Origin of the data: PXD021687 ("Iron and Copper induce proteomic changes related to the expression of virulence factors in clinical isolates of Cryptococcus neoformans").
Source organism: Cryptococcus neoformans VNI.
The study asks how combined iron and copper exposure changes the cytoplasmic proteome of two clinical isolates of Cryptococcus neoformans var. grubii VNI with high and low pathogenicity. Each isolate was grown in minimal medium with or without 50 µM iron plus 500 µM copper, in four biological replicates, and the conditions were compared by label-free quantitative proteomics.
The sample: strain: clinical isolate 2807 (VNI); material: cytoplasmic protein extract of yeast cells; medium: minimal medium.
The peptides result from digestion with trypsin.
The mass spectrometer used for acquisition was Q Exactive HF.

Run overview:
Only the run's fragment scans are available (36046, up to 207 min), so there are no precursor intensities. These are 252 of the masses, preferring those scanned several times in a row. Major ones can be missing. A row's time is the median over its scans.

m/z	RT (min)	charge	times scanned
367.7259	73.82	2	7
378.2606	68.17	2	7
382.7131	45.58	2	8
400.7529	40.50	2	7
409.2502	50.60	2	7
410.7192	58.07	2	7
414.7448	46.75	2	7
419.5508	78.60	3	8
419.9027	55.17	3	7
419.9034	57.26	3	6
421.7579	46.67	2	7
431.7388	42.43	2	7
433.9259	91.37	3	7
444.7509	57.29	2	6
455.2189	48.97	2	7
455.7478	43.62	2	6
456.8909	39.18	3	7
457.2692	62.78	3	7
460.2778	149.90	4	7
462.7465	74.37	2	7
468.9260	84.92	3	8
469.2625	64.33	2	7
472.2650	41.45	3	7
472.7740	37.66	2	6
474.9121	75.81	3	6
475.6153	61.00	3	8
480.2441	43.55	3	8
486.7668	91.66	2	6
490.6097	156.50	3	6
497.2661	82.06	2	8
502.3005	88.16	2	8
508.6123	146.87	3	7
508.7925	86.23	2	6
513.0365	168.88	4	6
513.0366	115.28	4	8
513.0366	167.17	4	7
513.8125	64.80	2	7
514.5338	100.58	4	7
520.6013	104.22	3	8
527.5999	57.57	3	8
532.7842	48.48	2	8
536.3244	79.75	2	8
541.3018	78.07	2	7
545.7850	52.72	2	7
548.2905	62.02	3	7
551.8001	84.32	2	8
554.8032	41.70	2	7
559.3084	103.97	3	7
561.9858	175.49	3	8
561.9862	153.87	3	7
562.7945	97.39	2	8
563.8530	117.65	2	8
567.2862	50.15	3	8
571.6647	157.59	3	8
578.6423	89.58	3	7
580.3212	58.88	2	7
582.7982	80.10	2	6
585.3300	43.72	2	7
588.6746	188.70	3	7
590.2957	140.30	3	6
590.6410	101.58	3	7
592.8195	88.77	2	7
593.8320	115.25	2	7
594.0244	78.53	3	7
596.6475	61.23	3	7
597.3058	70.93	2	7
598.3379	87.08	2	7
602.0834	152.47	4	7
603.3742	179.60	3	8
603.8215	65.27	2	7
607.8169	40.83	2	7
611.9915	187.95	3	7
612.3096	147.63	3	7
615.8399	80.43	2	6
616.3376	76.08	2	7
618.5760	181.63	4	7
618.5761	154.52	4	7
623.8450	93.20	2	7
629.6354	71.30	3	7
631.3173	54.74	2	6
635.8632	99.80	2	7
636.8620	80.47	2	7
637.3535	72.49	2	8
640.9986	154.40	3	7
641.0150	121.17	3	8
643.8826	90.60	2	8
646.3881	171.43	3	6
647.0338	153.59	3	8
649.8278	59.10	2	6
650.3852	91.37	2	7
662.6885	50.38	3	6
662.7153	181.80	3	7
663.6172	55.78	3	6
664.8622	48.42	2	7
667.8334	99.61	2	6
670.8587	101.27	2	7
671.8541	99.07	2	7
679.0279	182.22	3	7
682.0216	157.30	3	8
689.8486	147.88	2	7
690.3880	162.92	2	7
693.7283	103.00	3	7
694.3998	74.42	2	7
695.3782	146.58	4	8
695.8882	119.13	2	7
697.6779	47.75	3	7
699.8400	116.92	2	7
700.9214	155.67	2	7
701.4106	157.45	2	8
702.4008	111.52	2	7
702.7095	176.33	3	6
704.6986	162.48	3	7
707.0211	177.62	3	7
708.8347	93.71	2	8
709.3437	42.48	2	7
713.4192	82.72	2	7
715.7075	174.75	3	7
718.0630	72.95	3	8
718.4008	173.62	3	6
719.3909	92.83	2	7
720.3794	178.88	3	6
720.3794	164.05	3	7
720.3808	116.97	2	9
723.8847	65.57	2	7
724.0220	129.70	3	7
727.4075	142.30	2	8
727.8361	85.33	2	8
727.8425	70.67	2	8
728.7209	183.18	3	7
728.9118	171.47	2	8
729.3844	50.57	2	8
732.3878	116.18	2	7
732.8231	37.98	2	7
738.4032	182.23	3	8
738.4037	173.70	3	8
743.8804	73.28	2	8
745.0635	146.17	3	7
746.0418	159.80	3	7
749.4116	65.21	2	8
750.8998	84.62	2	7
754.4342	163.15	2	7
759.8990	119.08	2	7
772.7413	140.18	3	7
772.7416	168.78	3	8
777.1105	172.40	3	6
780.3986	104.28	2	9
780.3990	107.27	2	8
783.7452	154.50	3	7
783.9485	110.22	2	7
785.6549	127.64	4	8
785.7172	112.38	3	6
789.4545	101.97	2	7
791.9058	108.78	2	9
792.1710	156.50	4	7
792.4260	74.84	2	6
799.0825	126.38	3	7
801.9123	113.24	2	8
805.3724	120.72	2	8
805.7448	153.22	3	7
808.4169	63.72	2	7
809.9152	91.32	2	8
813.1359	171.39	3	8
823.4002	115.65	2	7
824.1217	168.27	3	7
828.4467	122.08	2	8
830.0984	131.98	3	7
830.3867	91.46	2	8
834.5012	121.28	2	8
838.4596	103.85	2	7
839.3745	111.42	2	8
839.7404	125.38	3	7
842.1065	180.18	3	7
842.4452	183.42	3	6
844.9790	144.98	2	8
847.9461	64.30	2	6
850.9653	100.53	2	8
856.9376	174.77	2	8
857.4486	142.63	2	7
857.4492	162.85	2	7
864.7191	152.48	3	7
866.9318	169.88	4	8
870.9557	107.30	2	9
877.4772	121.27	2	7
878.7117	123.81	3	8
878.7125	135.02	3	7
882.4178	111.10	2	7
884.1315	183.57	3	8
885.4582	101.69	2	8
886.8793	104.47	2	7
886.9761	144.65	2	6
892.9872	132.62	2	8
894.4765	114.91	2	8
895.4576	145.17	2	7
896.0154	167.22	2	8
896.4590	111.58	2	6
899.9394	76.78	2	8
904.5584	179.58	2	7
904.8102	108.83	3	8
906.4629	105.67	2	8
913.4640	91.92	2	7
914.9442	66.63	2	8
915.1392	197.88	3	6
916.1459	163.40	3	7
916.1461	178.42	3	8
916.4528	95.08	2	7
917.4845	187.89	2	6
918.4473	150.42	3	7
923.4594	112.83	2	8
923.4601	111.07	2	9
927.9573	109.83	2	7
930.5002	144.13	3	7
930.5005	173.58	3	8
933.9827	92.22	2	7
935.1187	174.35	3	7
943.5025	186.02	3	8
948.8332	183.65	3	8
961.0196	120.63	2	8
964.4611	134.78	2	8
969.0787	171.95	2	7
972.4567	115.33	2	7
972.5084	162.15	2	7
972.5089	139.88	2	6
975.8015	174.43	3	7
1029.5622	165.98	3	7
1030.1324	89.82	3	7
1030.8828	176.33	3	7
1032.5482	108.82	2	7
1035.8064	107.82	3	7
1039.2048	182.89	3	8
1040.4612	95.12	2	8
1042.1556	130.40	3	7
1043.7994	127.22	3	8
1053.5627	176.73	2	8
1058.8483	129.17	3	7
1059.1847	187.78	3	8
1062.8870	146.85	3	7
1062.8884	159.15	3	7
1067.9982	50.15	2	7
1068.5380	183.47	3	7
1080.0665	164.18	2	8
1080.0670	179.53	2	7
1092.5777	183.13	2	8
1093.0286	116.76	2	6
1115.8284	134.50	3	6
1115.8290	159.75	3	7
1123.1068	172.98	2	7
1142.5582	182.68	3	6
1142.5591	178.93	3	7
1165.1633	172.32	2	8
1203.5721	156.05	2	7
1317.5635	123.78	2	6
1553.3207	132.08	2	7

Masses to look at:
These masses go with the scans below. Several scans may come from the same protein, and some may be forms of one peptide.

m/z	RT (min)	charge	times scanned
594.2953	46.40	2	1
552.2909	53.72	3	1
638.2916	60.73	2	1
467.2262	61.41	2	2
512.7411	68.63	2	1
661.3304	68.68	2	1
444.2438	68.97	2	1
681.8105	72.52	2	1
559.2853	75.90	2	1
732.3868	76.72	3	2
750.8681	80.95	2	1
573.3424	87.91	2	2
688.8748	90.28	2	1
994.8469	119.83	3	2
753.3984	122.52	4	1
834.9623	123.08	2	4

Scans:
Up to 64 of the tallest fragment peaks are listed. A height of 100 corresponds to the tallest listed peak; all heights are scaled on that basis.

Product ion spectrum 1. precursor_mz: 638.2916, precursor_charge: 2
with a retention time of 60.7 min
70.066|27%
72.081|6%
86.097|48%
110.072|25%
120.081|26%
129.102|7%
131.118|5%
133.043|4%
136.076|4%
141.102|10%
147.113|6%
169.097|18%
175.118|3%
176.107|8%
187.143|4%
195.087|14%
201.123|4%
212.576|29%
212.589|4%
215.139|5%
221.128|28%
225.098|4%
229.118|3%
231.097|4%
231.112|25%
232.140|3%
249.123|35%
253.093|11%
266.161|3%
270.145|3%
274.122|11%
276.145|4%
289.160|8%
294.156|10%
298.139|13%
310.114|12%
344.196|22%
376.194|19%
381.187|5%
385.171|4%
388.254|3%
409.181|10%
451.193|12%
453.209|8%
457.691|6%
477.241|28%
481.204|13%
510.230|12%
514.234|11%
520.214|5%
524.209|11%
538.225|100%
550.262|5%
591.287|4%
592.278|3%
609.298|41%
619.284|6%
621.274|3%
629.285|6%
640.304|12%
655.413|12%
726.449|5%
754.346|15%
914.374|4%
Proposed sequence: FTLC[+57.0215]NYTSGGR, probability 99%
From: Valine--tRNA ligase, mitochondrial (CNAG_07473, J9VNB3)
Peaks accounted for:
ion	m/z
L/I immonium	86.097
F immonium	120.081
C(cam) immonium	133.043
Y immonium	136.076
y1	175.118
a2	221.128
b2-18	231.112
y2	232.140
b2	249.123
y3	289.160
b3-18	344.196
y4	376.194
y8^2	457.691
y5	477.241
y9^2	514.234
precursor-18^2	629.285
y6	640.304
y7	754.346
y8	914.374

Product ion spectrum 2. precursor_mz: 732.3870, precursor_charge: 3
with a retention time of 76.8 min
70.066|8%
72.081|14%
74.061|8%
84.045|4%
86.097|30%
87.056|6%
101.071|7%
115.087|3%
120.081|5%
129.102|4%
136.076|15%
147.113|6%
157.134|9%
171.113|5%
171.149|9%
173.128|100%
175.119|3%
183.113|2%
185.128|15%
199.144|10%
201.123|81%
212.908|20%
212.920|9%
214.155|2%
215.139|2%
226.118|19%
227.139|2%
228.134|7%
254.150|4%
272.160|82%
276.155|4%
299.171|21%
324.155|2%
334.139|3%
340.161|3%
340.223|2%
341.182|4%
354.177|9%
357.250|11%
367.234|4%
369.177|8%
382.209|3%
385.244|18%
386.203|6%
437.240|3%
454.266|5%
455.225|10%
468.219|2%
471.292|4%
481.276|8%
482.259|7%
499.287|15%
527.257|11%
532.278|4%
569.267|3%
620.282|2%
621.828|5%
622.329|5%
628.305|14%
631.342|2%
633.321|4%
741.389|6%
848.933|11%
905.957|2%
Proposed sequence: TVALNPQQTPQYLLTGGHEK, probability 99%
From: Serine-threonine kinase receptor-associated protein (CNAG_06778, J9VFA5)
Peaks accounted for:
ion	m/z
P immonium	70.066
V immonium	72.081
y1^2	74.061
E-18 immonium	84.045
L/I immonium	86.097
N immonium	87.056
Q immonium	101.071
y1-18	129.102
Y immonium	136.076
y1	147.113
internal AL-28	157.134
internal VA	171.113
a2	173.128
b2-18	183.113
internal AL	185.128
b2	201.123
internal LT	215.139
internal PQ	226.118
internal LN	228.134
b3-18	254.150
b3	272.160
y2	276.155
internal ALN	299.171
internal NPQ	340.161
internal PQQ	354.177
a4	357.250
b4-18	367.234
b4	385.244
internal PQQT	455.225
internal NPQQ	468.219
a5	471.292
b5-18	481.276
b5-17	482.259
b5	499.287
y5	527.257
y11^2	621.828
y11^2 isotope	622.329
y6	628.305
y7	741.389
y15^2	848.933
y16^2	905.957

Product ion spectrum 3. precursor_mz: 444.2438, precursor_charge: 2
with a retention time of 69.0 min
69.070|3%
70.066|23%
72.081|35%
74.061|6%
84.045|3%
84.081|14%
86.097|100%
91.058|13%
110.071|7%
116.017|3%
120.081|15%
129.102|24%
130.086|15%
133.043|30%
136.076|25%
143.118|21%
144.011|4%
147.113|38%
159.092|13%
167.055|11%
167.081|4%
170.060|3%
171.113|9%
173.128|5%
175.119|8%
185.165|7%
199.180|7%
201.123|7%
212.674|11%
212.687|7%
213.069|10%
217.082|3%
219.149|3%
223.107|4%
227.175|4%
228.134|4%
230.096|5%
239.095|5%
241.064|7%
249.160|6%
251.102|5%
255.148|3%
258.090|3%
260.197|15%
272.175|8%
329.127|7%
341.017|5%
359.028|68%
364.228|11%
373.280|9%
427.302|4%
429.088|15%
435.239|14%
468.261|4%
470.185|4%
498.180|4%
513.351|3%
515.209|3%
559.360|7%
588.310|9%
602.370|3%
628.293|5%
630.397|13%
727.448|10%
Proposed sequence: C[+57.0215]PAWLLK, probability 99%
From: Valine--tRNA ligase, mitochondrial (CNAG_07473, J9VNB3)
Peaks accounted for:
ion	m/z
P immonium	70.066
K-17 immonium	84.081
L/I immonium	86.097
y1-18	129.102
y1-17	130.086
a1	133.043
y1	147.113
W immonium	159.092
internal LL-28	199.180
internal LL	227.175
a2	230.096
b2	258.090
y2	260.197
b3	329.127
y6^2	364.228
y3	373.280
precursor-18^2	435.239
internal PAWL	468.261
b4	515.209
y4	559.360
b5	628.293
y5	630.397
y6	727.448

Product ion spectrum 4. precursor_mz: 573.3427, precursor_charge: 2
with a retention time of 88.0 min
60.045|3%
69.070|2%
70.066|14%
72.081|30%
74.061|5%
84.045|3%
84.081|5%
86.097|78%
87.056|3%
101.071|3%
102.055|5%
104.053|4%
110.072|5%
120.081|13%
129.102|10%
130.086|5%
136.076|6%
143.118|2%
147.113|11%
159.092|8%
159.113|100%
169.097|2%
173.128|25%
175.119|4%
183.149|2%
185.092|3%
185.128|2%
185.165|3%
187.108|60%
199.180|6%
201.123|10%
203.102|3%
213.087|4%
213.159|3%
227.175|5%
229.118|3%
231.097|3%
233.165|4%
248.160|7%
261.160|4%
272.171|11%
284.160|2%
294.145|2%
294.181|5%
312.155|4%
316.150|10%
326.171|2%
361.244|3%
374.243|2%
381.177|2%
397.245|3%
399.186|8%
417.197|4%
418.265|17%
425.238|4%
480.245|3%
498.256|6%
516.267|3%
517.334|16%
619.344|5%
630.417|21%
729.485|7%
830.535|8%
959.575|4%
Proposed sequence: SVETVIVGLTK, probability 99%
From: Valine--tRNA ligase, mitochondrial (CNAG_07473, J9VNB3)
Peaks accounted for:
ion	m/z
a1	60.045
V immonium	72.081
T immonium	74.061
E-18 immonium	84.045
K-17 immonium	84.081
L/I immonium	86.097
E immonium	102.055
y1-18	129.102
y1-17	130.086
y1	147.113
a2	159.113
b2-18	169.097
internal TV-28	173.128
internal VI-28	185.165
b2	187.108
internal TV	201.123
internal ET-28	203.102
internal ET-18	213.087
internal VI	213.159
internal VE	229.118
internal ET	231.097
y2	248.160
b3	316.150
y3	361.244
b4-18	399.186
b4	417.197
y4	418.265
b5-18	498.256
b5	516.267
y5	517.334
y6	630.417
y7	729.485
y8	830.535
y9	959.575

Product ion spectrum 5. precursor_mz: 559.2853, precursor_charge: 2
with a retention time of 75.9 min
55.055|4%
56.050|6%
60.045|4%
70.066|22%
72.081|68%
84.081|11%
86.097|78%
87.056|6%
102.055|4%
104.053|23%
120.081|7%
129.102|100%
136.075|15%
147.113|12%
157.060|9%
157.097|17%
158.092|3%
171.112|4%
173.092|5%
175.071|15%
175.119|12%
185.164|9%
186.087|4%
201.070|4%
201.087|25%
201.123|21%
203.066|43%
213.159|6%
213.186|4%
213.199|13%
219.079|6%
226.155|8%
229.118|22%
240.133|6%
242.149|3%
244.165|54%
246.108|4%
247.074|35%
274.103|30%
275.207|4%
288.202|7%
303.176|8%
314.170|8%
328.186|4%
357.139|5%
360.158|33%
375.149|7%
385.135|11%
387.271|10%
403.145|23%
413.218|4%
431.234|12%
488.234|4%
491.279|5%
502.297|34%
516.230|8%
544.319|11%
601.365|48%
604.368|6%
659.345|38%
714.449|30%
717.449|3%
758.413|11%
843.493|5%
Proposed sequence: MDLVDLQGAR, probability 99%
From: Valine--tRNA ligase, mitochondrial (CNAG_07473, J9VNB3)
Peaks accounted for:
ion	m/z
V immonium	72.081
L/I immonium	86.097
M immonium	104.053
y1-17	158.092
y1	175.119
a2	219.079
b2	247.074
y3	303.176
internal DLV	328.186
b3	360.158
y4	431.234
y5	544.319
y6	659.345
y7	758.413

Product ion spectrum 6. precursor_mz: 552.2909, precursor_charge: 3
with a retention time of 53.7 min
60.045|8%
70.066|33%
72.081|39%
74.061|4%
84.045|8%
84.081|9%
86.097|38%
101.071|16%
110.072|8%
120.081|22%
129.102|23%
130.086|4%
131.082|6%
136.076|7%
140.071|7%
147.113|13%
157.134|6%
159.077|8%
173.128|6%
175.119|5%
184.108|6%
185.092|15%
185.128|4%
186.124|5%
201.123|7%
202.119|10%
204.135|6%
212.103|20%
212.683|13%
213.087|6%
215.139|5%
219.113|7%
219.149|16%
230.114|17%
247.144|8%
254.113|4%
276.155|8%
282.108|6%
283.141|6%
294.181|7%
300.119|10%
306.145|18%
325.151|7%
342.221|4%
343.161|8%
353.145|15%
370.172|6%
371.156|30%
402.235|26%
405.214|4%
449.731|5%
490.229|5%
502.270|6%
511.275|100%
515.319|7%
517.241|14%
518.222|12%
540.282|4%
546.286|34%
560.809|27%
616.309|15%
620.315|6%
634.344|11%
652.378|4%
Proposed sequence: QTSAFVPNASHLPTGK, probability 99%
From: Valine--tRNA ligase, mitochondrial (CNAG_07473, J9VNB3)
Peaks accounted for:
ion	m/z
S immonium	60.045
P immonium	70.066
V immonium	72.081
y1^2	74.061
Q-17 immonium	84.045
K-17 immonium	84.081
L/I immonium	86.097
a1	101.071
H immonium	110.072
F immonium	120.081
y1-18	129.102
y1-17	130.086
internal SA-28	131.082
y1	147.113
internal SA	159.077
y2-18	186.124
a2	202.119
y2	204.135
b2-18	212.103
b2-17	213.087
internal AF	219.113
internal FV-28	219.149
b2	230.114
internal FV	247.144
internal PNA	283.141
b3-17	300.119
internal SAF	306.145
b4-18	370.172
b4-17	371.156
y4	402.235
internal SAFV	405.214
y10-18^2	502.270
y10^2	511.275
y5	515.319
b5-18	517.241
b5-17	518.222
precursor-18^3	546.286
y11^2	560.809
b6-18	616.309
internal PNASHL	620.315
y12^2	634.344
y6	652.378

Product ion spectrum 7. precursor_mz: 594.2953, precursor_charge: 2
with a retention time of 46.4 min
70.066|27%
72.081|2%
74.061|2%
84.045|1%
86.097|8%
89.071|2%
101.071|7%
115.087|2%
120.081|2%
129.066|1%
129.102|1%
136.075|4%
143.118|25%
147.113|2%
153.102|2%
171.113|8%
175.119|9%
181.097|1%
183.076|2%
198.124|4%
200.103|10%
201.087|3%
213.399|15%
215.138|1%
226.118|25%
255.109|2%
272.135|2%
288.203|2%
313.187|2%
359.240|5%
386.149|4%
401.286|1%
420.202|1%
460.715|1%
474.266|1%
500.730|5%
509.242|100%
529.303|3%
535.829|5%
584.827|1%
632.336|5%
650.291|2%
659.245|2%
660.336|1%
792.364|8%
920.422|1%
Proposed sequence: GIPQC[+57.0215]GTDALR, probability 99%
From: Valine--tRNA ligase, mitochondrial (CNAG_07473, J9VNB3)
Peaks accounted for:
ion	m/z
P immonium	70.066
T immonium	74.061
Q-17 immonium	84.045
L/I immonium	86.097
Q immonium	101.071
a2	143.118
b2-18	153.102
b2	171.113
y1	175.119
internal PQ-28	198.124
internal PQ	226.118
y2	288.203
y3	359.240
internal PQC[+57.0215]	386.149
y8^2	460.715
y4	474.266
y9-17^2	500.730
y9^2	509.242
y6	632.336
internal PQC[+57.0215]GTD	659.245
y7	792.364
y8	920.422

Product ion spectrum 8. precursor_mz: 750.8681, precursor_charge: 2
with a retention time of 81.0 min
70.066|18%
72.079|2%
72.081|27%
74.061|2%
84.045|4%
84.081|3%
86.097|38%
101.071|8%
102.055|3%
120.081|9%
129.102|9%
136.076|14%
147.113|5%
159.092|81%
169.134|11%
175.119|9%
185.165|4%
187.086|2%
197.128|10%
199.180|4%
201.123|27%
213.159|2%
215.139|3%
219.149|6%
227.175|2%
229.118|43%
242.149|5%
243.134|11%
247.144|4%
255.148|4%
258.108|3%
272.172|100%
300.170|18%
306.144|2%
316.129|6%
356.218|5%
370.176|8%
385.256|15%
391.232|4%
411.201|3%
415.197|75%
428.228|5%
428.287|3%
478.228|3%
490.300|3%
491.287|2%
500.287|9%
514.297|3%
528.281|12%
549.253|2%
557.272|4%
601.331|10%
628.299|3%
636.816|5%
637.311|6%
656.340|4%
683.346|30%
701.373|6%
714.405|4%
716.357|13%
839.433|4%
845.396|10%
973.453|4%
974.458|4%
Proposed sequence: VEWIQEDSEIPR, probability 99%
From: Valine--tRNA ligase, mitochondrial (CNAG_07473, J9VNB3)
Peaks accounted for:
ion	m/z
P immonium	70.066
V immonium	72.081
E-18 immonium	84.045
L/I immonium	86.097
Q immonium	101.071
E immonium	102.055
W immonium	159.092
y1	175.119
a2	201.123
internal EI-28	215.139
b2	229.118
internal IQ	242.149
internal EI	243.134
y2-17	255.148
internal QE	258.108
y2	272.172
internal WI	300.170
internal EW	316.129
y3	385.256
b3	415.197
internal WIQ	428.228
y8-18^2	478.228
a4	500.287
y4	514.297
b4	528.281
internal EWIQ	557.272
y5	601.331
y10-17^2	628.299
y10^2	636.816
b5	656.340
y6	716.357
y7	845.396
y8	973.453
y8 isotope	974.458

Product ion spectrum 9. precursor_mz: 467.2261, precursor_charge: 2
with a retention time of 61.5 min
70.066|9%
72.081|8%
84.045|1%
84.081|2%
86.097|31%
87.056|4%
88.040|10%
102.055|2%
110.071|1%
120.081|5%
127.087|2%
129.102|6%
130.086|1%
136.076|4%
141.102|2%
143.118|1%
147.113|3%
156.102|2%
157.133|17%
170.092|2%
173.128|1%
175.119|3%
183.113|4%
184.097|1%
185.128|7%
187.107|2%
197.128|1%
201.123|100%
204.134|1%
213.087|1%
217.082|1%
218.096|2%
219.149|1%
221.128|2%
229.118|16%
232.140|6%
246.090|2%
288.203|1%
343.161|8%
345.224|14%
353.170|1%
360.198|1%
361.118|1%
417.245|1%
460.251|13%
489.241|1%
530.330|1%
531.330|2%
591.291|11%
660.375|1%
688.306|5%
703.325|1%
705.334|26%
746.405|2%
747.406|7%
Proposed sequence: DINMDIGR, probability 99%
From: Valine--tRNA ligase, mitochondrial (CNAG_07473, J9VNB3)
Peaks accounted for:
ion	m/z
L/I immonium	86.097
N immonium	87.056
a1	88.040
y1	175.119
a2	201.123
internal NM-28	218.096
b2	229.118
y2	232.140
internal NM	246.090
b3	343.161
y3	345.224
y6^2	353.170
internal NMD	361.118
y4	460.251
y5	591.291
y6-17	688.306
y6	705.334

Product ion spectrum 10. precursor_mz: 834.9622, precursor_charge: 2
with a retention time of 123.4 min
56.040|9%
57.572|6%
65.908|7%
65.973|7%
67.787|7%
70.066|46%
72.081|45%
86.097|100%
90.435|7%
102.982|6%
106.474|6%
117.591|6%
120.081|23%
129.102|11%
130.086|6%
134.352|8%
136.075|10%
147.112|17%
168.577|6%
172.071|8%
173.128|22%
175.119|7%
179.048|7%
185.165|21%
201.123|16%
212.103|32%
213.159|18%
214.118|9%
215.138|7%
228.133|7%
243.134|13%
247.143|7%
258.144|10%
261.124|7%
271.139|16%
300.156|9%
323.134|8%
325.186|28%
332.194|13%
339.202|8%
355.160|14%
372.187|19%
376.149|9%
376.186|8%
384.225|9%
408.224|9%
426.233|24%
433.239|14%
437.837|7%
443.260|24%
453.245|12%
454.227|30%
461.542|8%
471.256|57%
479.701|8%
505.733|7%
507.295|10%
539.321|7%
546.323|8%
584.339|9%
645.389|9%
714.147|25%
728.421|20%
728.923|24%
Proposed sequence: SLGNVIDPLDVITGQK, probability 99%
From: Valine--tRNA ligase, mitochondrial (CNAG_07473, J9VNB3)
Peaks accounted for:
ion	m/z
P immonium	70.066
V immonium	72.081
L/I immonium	86.097
y1-18	129.102
y1-17	130.086
y1	147.112
internal GN	172.071
a2	173.128
internal VI-28	185.165
b2	201.123
internal VI	213.159
internal NV	214.118
internal IT	215.138
b3	258.144
internal GNV	271.139
y3	332.194
b4-17	355.160
b4	372.187
internal LGNV	384.225
y4	433.239
a5	443.260
b5-18	453.245
b5-17	454.227
b5	471.256
y5	546.323
b6	584.339
y6	645.389

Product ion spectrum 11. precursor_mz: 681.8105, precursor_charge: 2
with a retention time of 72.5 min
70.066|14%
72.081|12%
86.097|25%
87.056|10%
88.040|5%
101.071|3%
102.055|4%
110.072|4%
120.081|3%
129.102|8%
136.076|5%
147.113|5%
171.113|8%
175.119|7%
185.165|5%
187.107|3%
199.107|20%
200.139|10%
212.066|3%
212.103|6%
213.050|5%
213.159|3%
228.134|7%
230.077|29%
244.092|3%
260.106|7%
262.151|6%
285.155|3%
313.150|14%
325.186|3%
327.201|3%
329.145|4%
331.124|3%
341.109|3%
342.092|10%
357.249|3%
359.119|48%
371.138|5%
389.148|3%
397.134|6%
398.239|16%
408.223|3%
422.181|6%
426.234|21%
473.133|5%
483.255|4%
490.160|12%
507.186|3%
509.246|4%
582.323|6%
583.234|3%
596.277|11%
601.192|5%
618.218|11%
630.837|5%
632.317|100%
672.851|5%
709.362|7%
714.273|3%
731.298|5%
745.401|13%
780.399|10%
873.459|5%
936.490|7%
Proposed sequence: DNEMQIPIC[+57.0215]SR, probability 99%
From: Valine--tRNA ligase, mitochondrial (CNAG_07473, J9VNB3)
Peaks accounted for:
ion	m/z
P immonium	70.066
L/I immonium	86.097
N immonium	87.056
a1	88.040
Q immonium	101.071
E immonium	102.055
y1	175.119
b2-18	212.066
b2-17	213.050
b2	230.077
internal NE	244.092
internal MQ	260.106
y2	262.151
a3	331.124
b3-18	341.109
b3-17	342.092
b3	359.119
internal EMQ-18	371.138
internal EMQ	389.148
y3	422.181
b4-17	473.133
b4	490.160
b5-17	601.192
b5	618.218
y5	632.317
b6-17	714.273
b6	731.298
y6	745.401
y7	873.459

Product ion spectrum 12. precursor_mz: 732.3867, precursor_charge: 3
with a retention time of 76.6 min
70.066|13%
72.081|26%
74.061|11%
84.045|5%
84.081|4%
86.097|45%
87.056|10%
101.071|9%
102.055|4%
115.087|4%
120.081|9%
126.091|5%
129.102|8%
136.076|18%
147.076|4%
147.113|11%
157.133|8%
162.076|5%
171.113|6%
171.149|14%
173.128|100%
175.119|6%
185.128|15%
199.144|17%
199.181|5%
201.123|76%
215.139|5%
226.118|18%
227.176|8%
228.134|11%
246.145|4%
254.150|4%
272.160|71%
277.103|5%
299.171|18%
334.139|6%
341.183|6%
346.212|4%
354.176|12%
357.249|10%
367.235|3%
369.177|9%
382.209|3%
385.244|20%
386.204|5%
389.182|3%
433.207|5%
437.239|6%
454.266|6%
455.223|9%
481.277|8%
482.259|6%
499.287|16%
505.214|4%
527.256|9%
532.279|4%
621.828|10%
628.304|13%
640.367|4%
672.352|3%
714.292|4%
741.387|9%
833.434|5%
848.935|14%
Same precursor as scan 2 and at about the same time. Shared peaks include that scan's b5, y1, y1^2, y5, y6, y7, y11^2 and y15^2.
Proposed sequence: TVALNPQQTPQYLLTGGHEK, probability 99%
From: Serine-threonine kinase receptor-associated protein (CNAG_06778, J9VFA5)
Peaks accounted for:
ion	m/z
P immonium	70.066
V immonium	72.081
y1^2	74.061
E-18 immonium	84.045
K-17 immonium	84.081
L/I immonium	86.097
N immonium	87.056
Q immonium	101.071
E immonium	102.055
y1-18	129.102
Y immonium	136.076
y1	147.113
internal AL-28	157.133
internal VA	171.113
a2	173.128
internal AL	185.128
internal LL-28	199.181
b2	201.123
internal LT	215.139
internal PQ	226.118
internal LL	227.176
internal LN	228.134
b3-18	254.150
b3	272.160
internal ALN	299.171
internal PQQ	354.176
a4	357.249
b4-18	367.235
b4	385.244
internal PQY	389.182
internal PQQT	455.223
b5-18	481.277
b5-17	482.259
b5	499.287
y5	527.256
y11^2	621.828
y6	628.304
y12^2	672.352
y7	741.387
y15^2	848.935

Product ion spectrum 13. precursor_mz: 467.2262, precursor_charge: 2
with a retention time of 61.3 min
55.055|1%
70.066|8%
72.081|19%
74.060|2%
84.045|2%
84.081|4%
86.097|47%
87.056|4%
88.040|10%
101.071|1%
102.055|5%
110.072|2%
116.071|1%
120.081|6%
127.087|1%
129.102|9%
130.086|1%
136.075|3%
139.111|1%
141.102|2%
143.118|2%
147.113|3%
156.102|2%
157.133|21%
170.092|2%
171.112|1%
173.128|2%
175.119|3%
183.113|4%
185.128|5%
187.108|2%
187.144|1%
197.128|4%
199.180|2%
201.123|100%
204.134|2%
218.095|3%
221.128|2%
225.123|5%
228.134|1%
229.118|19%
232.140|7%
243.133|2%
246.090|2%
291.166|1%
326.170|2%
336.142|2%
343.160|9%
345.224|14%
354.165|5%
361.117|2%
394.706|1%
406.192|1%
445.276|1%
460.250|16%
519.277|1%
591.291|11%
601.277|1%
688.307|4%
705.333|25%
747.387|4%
The same precursor as scan 9 and at about the same time. The peaks in common include that scan's b2, b3, y1, y2, y3, y4, y5 and y6.
Proposed sequence: DINMDIGR, probability 99%
From: Valine--tRNA ligase, mitochondrial (CNAG_07473, J9VNB3)
Peaks accounted for:
ion	m/z
L/I immonium	86.097
N immonium	87.056
a1	88.040
internal IG-28	143.118
internal IG	171.112
y1	175.119
a2	201.123
internal NM-28	218.095
internal IN	228.134
b2	229.118
y2	232.140
internal NM	246.090
b3	343.160
y3	345.224
internal NMD	361.117
y4	460.250
y5	591.291
y6-17	688.307
y6	705.333
Probably co-isolated: AIDLLDSGK/2 at m/z 466.26, with y1 147.113, b2 185.128, y2 204.134, y3 291.166, y4 406.192, y5 519.277, y7 747.387

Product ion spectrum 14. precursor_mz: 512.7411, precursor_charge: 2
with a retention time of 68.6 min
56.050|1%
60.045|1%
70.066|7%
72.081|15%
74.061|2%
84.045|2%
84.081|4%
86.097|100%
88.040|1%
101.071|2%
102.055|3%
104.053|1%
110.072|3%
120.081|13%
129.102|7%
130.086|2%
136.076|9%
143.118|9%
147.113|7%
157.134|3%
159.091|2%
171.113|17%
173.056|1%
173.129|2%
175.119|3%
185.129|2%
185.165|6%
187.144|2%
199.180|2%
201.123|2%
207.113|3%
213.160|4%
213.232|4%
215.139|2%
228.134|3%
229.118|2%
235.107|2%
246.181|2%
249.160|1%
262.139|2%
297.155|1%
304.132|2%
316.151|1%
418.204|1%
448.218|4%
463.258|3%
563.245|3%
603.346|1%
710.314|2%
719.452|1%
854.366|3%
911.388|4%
Proposed sequence: LGGSFDWDK, probability 99%
From: Valine--tRNA ligase, mitochondrial (CNAG_07473, J9VNB3)
Peaks accounted for:
ion	m/z
S immonium	60.045
K-17 immonium	84.081
L/I immonium	86.097
D immonium	88.040
F immonium	120.081
y1-18	129.102
y1-17	130.086
a2	143.118
y1	147.113
W immonium	159.091
b2	171.113
internal SF-28	207.113
b3	228.134
internal SF	235.107
y2	262.139
b4-18	297.155
y3	448.218
y4	563.245
y5	710.314
y7	854.366
y8	911.388

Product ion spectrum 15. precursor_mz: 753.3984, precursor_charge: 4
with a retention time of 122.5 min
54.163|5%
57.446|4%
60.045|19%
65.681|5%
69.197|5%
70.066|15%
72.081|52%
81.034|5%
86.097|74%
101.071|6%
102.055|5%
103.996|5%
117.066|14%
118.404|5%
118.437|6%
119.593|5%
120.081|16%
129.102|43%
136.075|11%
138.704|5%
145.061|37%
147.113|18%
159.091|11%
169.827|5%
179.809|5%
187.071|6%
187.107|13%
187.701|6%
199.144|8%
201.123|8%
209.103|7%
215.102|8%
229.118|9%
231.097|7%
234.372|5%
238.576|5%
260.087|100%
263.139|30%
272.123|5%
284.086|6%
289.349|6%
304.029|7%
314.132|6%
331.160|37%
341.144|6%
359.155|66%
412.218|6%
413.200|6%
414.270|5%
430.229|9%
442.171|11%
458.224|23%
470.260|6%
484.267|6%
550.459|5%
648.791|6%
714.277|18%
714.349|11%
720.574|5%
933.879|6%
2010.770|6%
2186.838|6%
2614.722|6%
Proposed sequence: SGDVVEQIIKPQWWISC[+57.0215]KPLAEDALK, probability 60% or anything else, probability 40%
From: Valine--tRNA ligase, mitochondrial (CNAG_07473, J9VNB3), if the peptide is right
Peaks accounted for:
ion	m/z
a1	60.045
P immonium	70.066
V immonium	72.081
L/I immonium	86.097
Q immonium	101.071
E immonium	102.055
a2	117.066
y1-18	129.102
b2	145.061
y1	147.113
W immonium	159.091
internal DA	187.071
internal DV-28	187.107
internal VV	199.144
internal IS	201.123
internal DV	215.102
internal VE	229.118
b3	260.087
internal GDV	272.123
a4	331.160
b4-18	341.144
b4	359.155
a5	430.229
b5	458.224
internal VEQI	470.260

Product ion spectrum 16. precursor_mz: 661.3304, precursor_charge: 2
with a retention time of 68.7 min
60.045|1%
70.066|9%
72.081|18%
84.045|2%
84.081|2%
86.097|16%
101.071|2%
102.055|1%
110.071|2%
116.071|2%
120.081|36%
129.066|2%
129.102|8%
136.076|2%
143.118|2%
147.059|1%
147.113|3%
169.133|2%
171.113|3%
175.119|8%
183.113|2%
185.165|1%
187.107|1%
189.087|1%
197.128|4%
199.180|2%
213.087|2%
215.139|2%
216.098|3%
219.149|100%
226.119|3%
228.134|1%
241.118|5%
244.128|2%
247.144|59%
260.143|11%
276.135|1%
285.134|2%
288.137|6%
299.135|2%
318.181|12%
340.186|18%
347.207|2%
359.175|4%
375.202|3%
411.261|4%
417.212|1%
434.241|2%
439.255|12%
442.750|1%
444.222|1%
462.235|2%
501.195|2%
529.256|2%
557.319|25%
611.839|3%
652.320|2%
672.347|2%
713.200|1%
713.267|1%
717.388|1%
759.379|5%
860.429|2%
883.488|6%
Proposed sequence: FVAGSTSDPWVR, probability 99%
From: Serine-threonine kinase receptor-associated protein (CNAG_06778, J9VFA5)
Peaks accounted for:
ion	m/z
S immonium	60.045
P immonium	70.066
V immonium	72.081
internal AG-28	101.071
F immonium	120.081
internal AG	129.066
internal VA-28	143.118
internal VA	171.113
y1	175.119
internal ST	189.087
internal DP	213.087
internal AGS	216.098
a2	219.149
internal VAG	228.134
b2	247.144
b3	318.181
a4	347.207
b4	375.202
a5	434.241
b5-18	444.222
b5	462.235
y10-18^2	529.256
y4	557.319
precursor-18^2	652.320
y5	672.347
y6	759.379
y7	860.429

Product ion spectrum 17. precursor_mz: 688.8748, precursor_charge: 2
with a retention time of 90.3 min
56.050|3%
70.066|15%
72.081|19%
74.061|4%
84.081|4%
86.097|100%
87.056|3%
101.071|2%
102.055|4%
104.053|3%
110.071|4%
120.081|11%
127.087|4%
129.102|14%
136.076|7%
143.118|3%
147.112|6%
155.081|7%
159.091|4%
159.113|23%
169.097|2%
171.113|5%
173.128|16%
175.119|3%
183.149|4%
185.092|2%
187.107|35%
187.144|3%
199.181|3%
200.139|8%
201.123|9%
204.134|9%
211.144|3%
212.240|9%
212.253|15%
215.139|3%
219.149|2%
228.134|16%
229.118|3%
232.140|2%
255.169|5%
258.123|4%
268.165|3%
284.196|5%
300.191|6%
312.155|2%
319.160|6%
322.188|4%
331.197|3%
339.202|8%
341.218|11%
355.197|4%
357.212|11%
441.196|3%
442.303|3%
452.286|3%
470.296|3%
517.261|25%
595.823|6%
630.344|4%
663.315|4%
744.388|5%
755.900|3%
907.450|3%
Proposed sequence: SVIGLYNLPTN[+0.9840]GK, probability 99%
From: Valine--tRNA ligase, mitochondrial (CNAG_07473, J9VNB3)
Peaks accounted for:
ion	m/z
P immonium	70.066
V immonium	72.081
T immonium	74.061
K-17 immonium	84.081
L/I immonium	86.097
N immonium	87.056
y1-18	129.102
Y immonium	136.076
internal IG-28	143.118
y1	147.112
a2	159.113
b2-18	169.097
internal IG	171.113
internal LP-28	183.149
b2	187.107
internal NL-28	200.139
y2	204.134
internal LP	211.144
internal NL	228.134
internal IGL	284.196
b3	300.191
y3	319.160
b4-18	339.202
b4	357.212
a5	442.303
b5-18	452.286
b5	470.296
y5	517.261
y11^2	595.823
y6	630.344
y7	744.388
y8	907.450

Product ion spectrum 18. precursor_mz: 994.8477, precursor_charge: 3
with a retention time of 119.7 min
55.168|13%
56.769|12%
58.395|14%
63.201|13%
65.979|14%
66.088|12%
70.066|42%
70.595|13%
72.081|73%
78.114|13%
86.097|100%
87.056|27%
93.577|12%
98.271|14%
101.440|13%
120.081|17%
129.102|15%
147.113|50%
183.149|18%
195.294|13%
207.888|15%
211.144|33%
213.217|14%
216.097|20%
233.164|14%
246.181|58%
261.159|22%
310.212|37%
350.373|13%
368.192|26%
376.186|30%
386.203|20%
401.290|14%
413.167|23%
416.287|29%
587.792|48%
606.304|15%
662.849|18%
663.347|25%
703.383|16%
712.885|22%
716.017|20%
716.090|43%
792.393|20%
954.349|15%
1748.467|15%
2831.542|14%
Proposed sequence: LFDLGRPDAEPLVLGTNPDGLSC[+57.0215]EGIVK, probability 90%
From: Serine-threonine kinase receptor-associated protein (CNAG_06778, J9VFA5)
Peaks accounted for:
ion	m/z
P immonium	70.066
V immonium	72.081
L/I immonium	86.097
N immonium	87.056
F immonium	120.081
y1-18	129.102
y1	147.113
internal PL-28	183.149
internal PL	211.144
internal TN	216.097
a2	233.164
y2	246.181
b2	261.159
internal PLV	310.212
b3	376.186
internal LGTN	386.203
internal PDAE	413.167
y4	416.287
y11^2	587.792
b11^2	606.304
b12^2	662.849
b12^2 isotope	663.347
b13-18^2	703.383
y7	792.393

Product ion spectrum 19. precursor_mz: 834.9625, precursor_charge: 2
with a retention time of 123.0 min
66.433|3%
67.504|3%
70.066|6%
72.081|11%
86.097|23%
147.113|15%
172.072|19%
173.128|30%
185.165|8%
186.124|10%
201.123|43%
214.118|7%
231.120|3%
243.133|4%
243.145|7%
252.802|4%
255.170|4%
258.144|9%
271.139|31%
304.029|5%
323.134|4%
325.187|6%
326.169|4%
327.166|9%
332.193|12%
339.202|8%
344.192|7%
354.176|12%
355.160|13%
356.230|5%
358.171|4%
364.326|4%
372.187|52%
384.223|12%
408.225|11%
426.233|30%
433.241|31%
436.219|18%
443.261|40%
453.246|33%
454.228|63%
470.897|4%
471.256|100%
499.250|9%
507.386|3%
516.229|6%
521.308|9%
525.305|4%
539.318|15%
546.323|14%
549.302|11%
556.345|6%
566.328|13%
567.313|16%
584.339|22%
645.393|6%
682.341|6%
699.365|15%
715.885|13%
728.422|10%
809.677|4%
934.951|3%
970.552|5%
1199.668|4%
Same precursor as scan 10 and at about the same time. The peaks in common include scan 10's b4, b5, b6, y1, y3, y4, y5 and y6.
Proposed sequence: SLGNVIDPLDVITGQK, probability 99%
From: Valine--tRNA ligase, mitochondrial (CNAG_07473, J9VNB3)
Peaks accounted for:
ion	m/z
P immonium	70.066
V immonium	72.081
L/I immonium	86.097
y1	147.113
internal GN	172.072
a2	173.128
internal NV-28	186.124
b2	201.123
internal NV	214.118
b3	258.144
internal GNV	271.139
internal IDP	326.169
y3	332.193
a4	344.192
b4-18	354.176
b4-17	355.160
b4	372.187
internal LGNV	384.223
y4	433.241
a5	443.261
b5-18	453.246
b5-17	454.228
b5	471.256
y5	546.323
a6	556.345
b6-18	566.328
b6-17	567.313
b6	584.339
y6	645.393
b7-17	682.341
b7	699.365
y9	970.552

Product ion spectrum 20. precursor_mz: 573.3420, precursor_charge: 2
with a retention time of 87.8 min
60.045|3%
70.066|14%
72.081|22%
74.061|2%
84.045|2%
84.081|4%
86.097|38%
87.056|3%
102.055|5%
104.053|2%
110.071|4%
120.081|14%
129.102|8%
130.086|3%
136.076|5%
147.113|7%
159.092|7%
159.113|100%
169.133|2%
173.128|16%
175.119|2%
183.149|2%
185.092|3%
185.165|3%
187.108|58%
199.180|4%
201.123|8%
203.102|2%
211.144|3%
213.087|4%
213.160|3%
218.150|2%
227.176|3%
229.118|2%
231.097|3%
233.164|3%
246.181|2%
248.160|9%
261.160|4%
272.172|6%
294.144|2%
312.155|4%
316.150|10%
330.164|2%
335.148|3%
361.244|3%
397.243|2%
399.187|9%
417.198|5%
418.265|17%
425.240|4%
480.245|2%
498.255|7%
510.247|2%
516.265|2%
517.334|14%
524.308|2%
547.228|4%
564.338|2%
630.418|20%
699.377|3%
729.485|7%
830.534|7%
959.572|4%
Same precursor as scan 4 and at about the same time. Recurring here: that scan's y2, y3, y4, y5, y6, y7, y8 and y9.
Proposed sequence: SVETVIVGLTK, probability 99%
From: Valine--tRNA ligase, mitochondrial (CNAG_07473, J9VNB3)
Peaks accounted for:
ion	m/z
a1	60.045
V immonium	72.081
T immonium	74.061
E-18 immonium	84.045
K-17 immonium	84.081
L/I immonium	86.097
E immonium	102.055
y1-18	129.102
y1-17	130.086
y1	147.113
a2	159.113
internal TV-28	173.128
internal VI-28	185.165
b2	187.108
internal TV	201.123
internal ET-28	203.102
internal ET-18	213.087
internal VI	213.160
internal VE	229.118
internal ET	231.097
y2	248.160
internal VET-18	312.155
b3	316.150
internal VET	330.164
y3	361.244
b4-18	399.187
b4	417.198
y4	418.265
b5-18	498.255
b5	516.265
y5	517.334
precursor-18^2	564.338
y6	630.418
y7	729.485
y8	830.534
y9	959.572

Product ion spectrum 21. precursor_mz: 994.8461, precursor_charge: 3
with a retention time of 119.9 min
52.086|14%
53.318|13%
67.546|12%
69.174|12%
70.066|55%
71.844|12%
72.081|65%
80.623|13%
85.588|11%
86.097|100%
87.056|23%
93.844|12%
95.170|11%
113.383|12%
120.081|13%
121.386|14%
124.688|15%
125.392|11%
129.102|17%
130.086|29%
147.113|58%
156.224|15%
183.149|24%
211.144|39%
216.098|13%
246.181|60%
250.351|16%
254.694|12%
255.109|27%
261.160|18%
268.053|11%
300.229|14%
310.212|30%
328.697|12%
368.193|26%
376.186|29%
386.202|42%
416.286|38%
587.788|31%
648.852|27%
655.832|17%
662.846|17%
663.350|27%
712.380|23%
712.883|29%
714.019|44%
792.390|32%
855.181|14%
Same precursor as scan 18 and at about the same time. Shared peaks include scan 18's b2, b3, b12^2, y1, y2, y4, y7 and y11^2.
Proposed sequence: LFDLGRPDAEPLVLGTNPDGLSC[+57.0215]EGIVK, probability 90%
From: Serine-threonine kinase receptor-associated protein (CNAG_06778, J9VFA5)
Peaks accounted for:
ion	m/z
P immonium	70.066
V immonium	72.081
L/I immonium	86.097
N immonium	87.056
F immonium	120.081
y1-18	129.102
y1-17	130.086
y1	147.113
internal PL-28	183.149
internal PL	211.144
internal TN	216.098
y2	246.181
b2	261.160
internal PLV	310.212
b3	376.186
internal LGTN	386.202
y4	416.286
y11^2	587.788
b12^2	662.846
b12^2 isotope	663.350
b13^2	712.380
b13^2 isotope	712.883
y7	792.390

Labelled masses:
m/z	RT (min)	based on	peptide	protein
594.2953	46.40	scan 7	GIPQC[+57.0215]GTDALR	Valine--tRNA ligase, mitochondrial (J9VNB3)
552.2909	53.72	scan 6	QTSAFVPNASHLPTGK	Valine--tRNA ligase, mitochondrial (J9VNB3)
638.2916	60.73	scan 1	FTLC[+57.0215]NYTSGGR	Valine--tRNA ligase, mitochondrial (J9VNB3)
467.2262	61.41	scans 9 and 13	DINMDIGR	Valine--tRNA ligase, mitochondrial (J9VNB3)
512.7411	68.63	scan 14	LGGSFDWDK	Valine--tRNA ligase, mitochondrial (J9VNB3)
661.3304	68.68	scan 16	FVAGSTSDPWVR	Serine-threonine kinase receptor-associated protein (J9VFA5)
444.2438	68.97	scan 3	C[+57.0215]PAWLLK	Valine--tRNA ligase, mitochondrial (J9VNB3)
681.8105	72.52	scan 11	DNEMQIPIC[+57.0215]SR	Valine--tRNA ligase, mitochondrial (J9VNB3)
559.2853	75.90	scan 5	MDLVDLQGAR	Valine--tRNA ligase, mitochondrial (J9VNB3)
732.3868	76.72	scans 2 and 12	TVALNPQQTPQYLLTGGHEK	Serine-threonine kinase receptor-associated protein (J9VFA5)
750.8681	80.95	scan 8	VEWIQEDSEIPR	Valine--tRNA ligase, mitochondrial (J9VNB3)
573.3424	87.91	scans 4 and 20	SVETVIVGLTK	Valine--tRNA ligase, mitochondrial (J9VNB3)
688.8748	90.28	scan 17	SVIGLYNLPTN[+0.9840]GK	Valine--tRNA ligase, mitochondrial (J9VNB3)
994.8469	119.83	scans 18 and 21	LFDLGRPDAEPLVLGTNPDGLSC[+57.0215]EGIVK	Serine-threonine kinase receptor-associated protein (J9VFA5)
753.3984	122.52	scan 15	SGDVVEQIIKPQWWISC[+57.0215]KPLAEDALK (uncertain)	Valine--tRNA ligase, mitochondrial (J9VNB3), if the peptide is right
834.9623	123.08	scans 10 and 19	SLGNVIDPLDVITGQK	Valine--tRNA ligase, mitochondrial (J9VNB3)

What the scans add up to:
- Scans 1, 3, 4, 5, 6, 7, 8, 9, 10, 11, 13, 14, 17, 19 and 20: 12 peptides of Valine--tRNA ligase, mitochondrial (CNAG_07473, J9VNB3). These scans cover residues 266-274, 488-498, 564-570, 694-709, 741-770, 792-817, 958-970, 993-1003 and 1008-1019 of its 1109 residues. Scan 15 may belong here too.
- Scans 2, 12, 16, 18 and 21: 3 peptides of Serine-threonine kinase receptor-associated protein (CNAG_06778, J9VFA5). These scans cover residues 152-171, 175-202 and 297-308 of its 367 residues.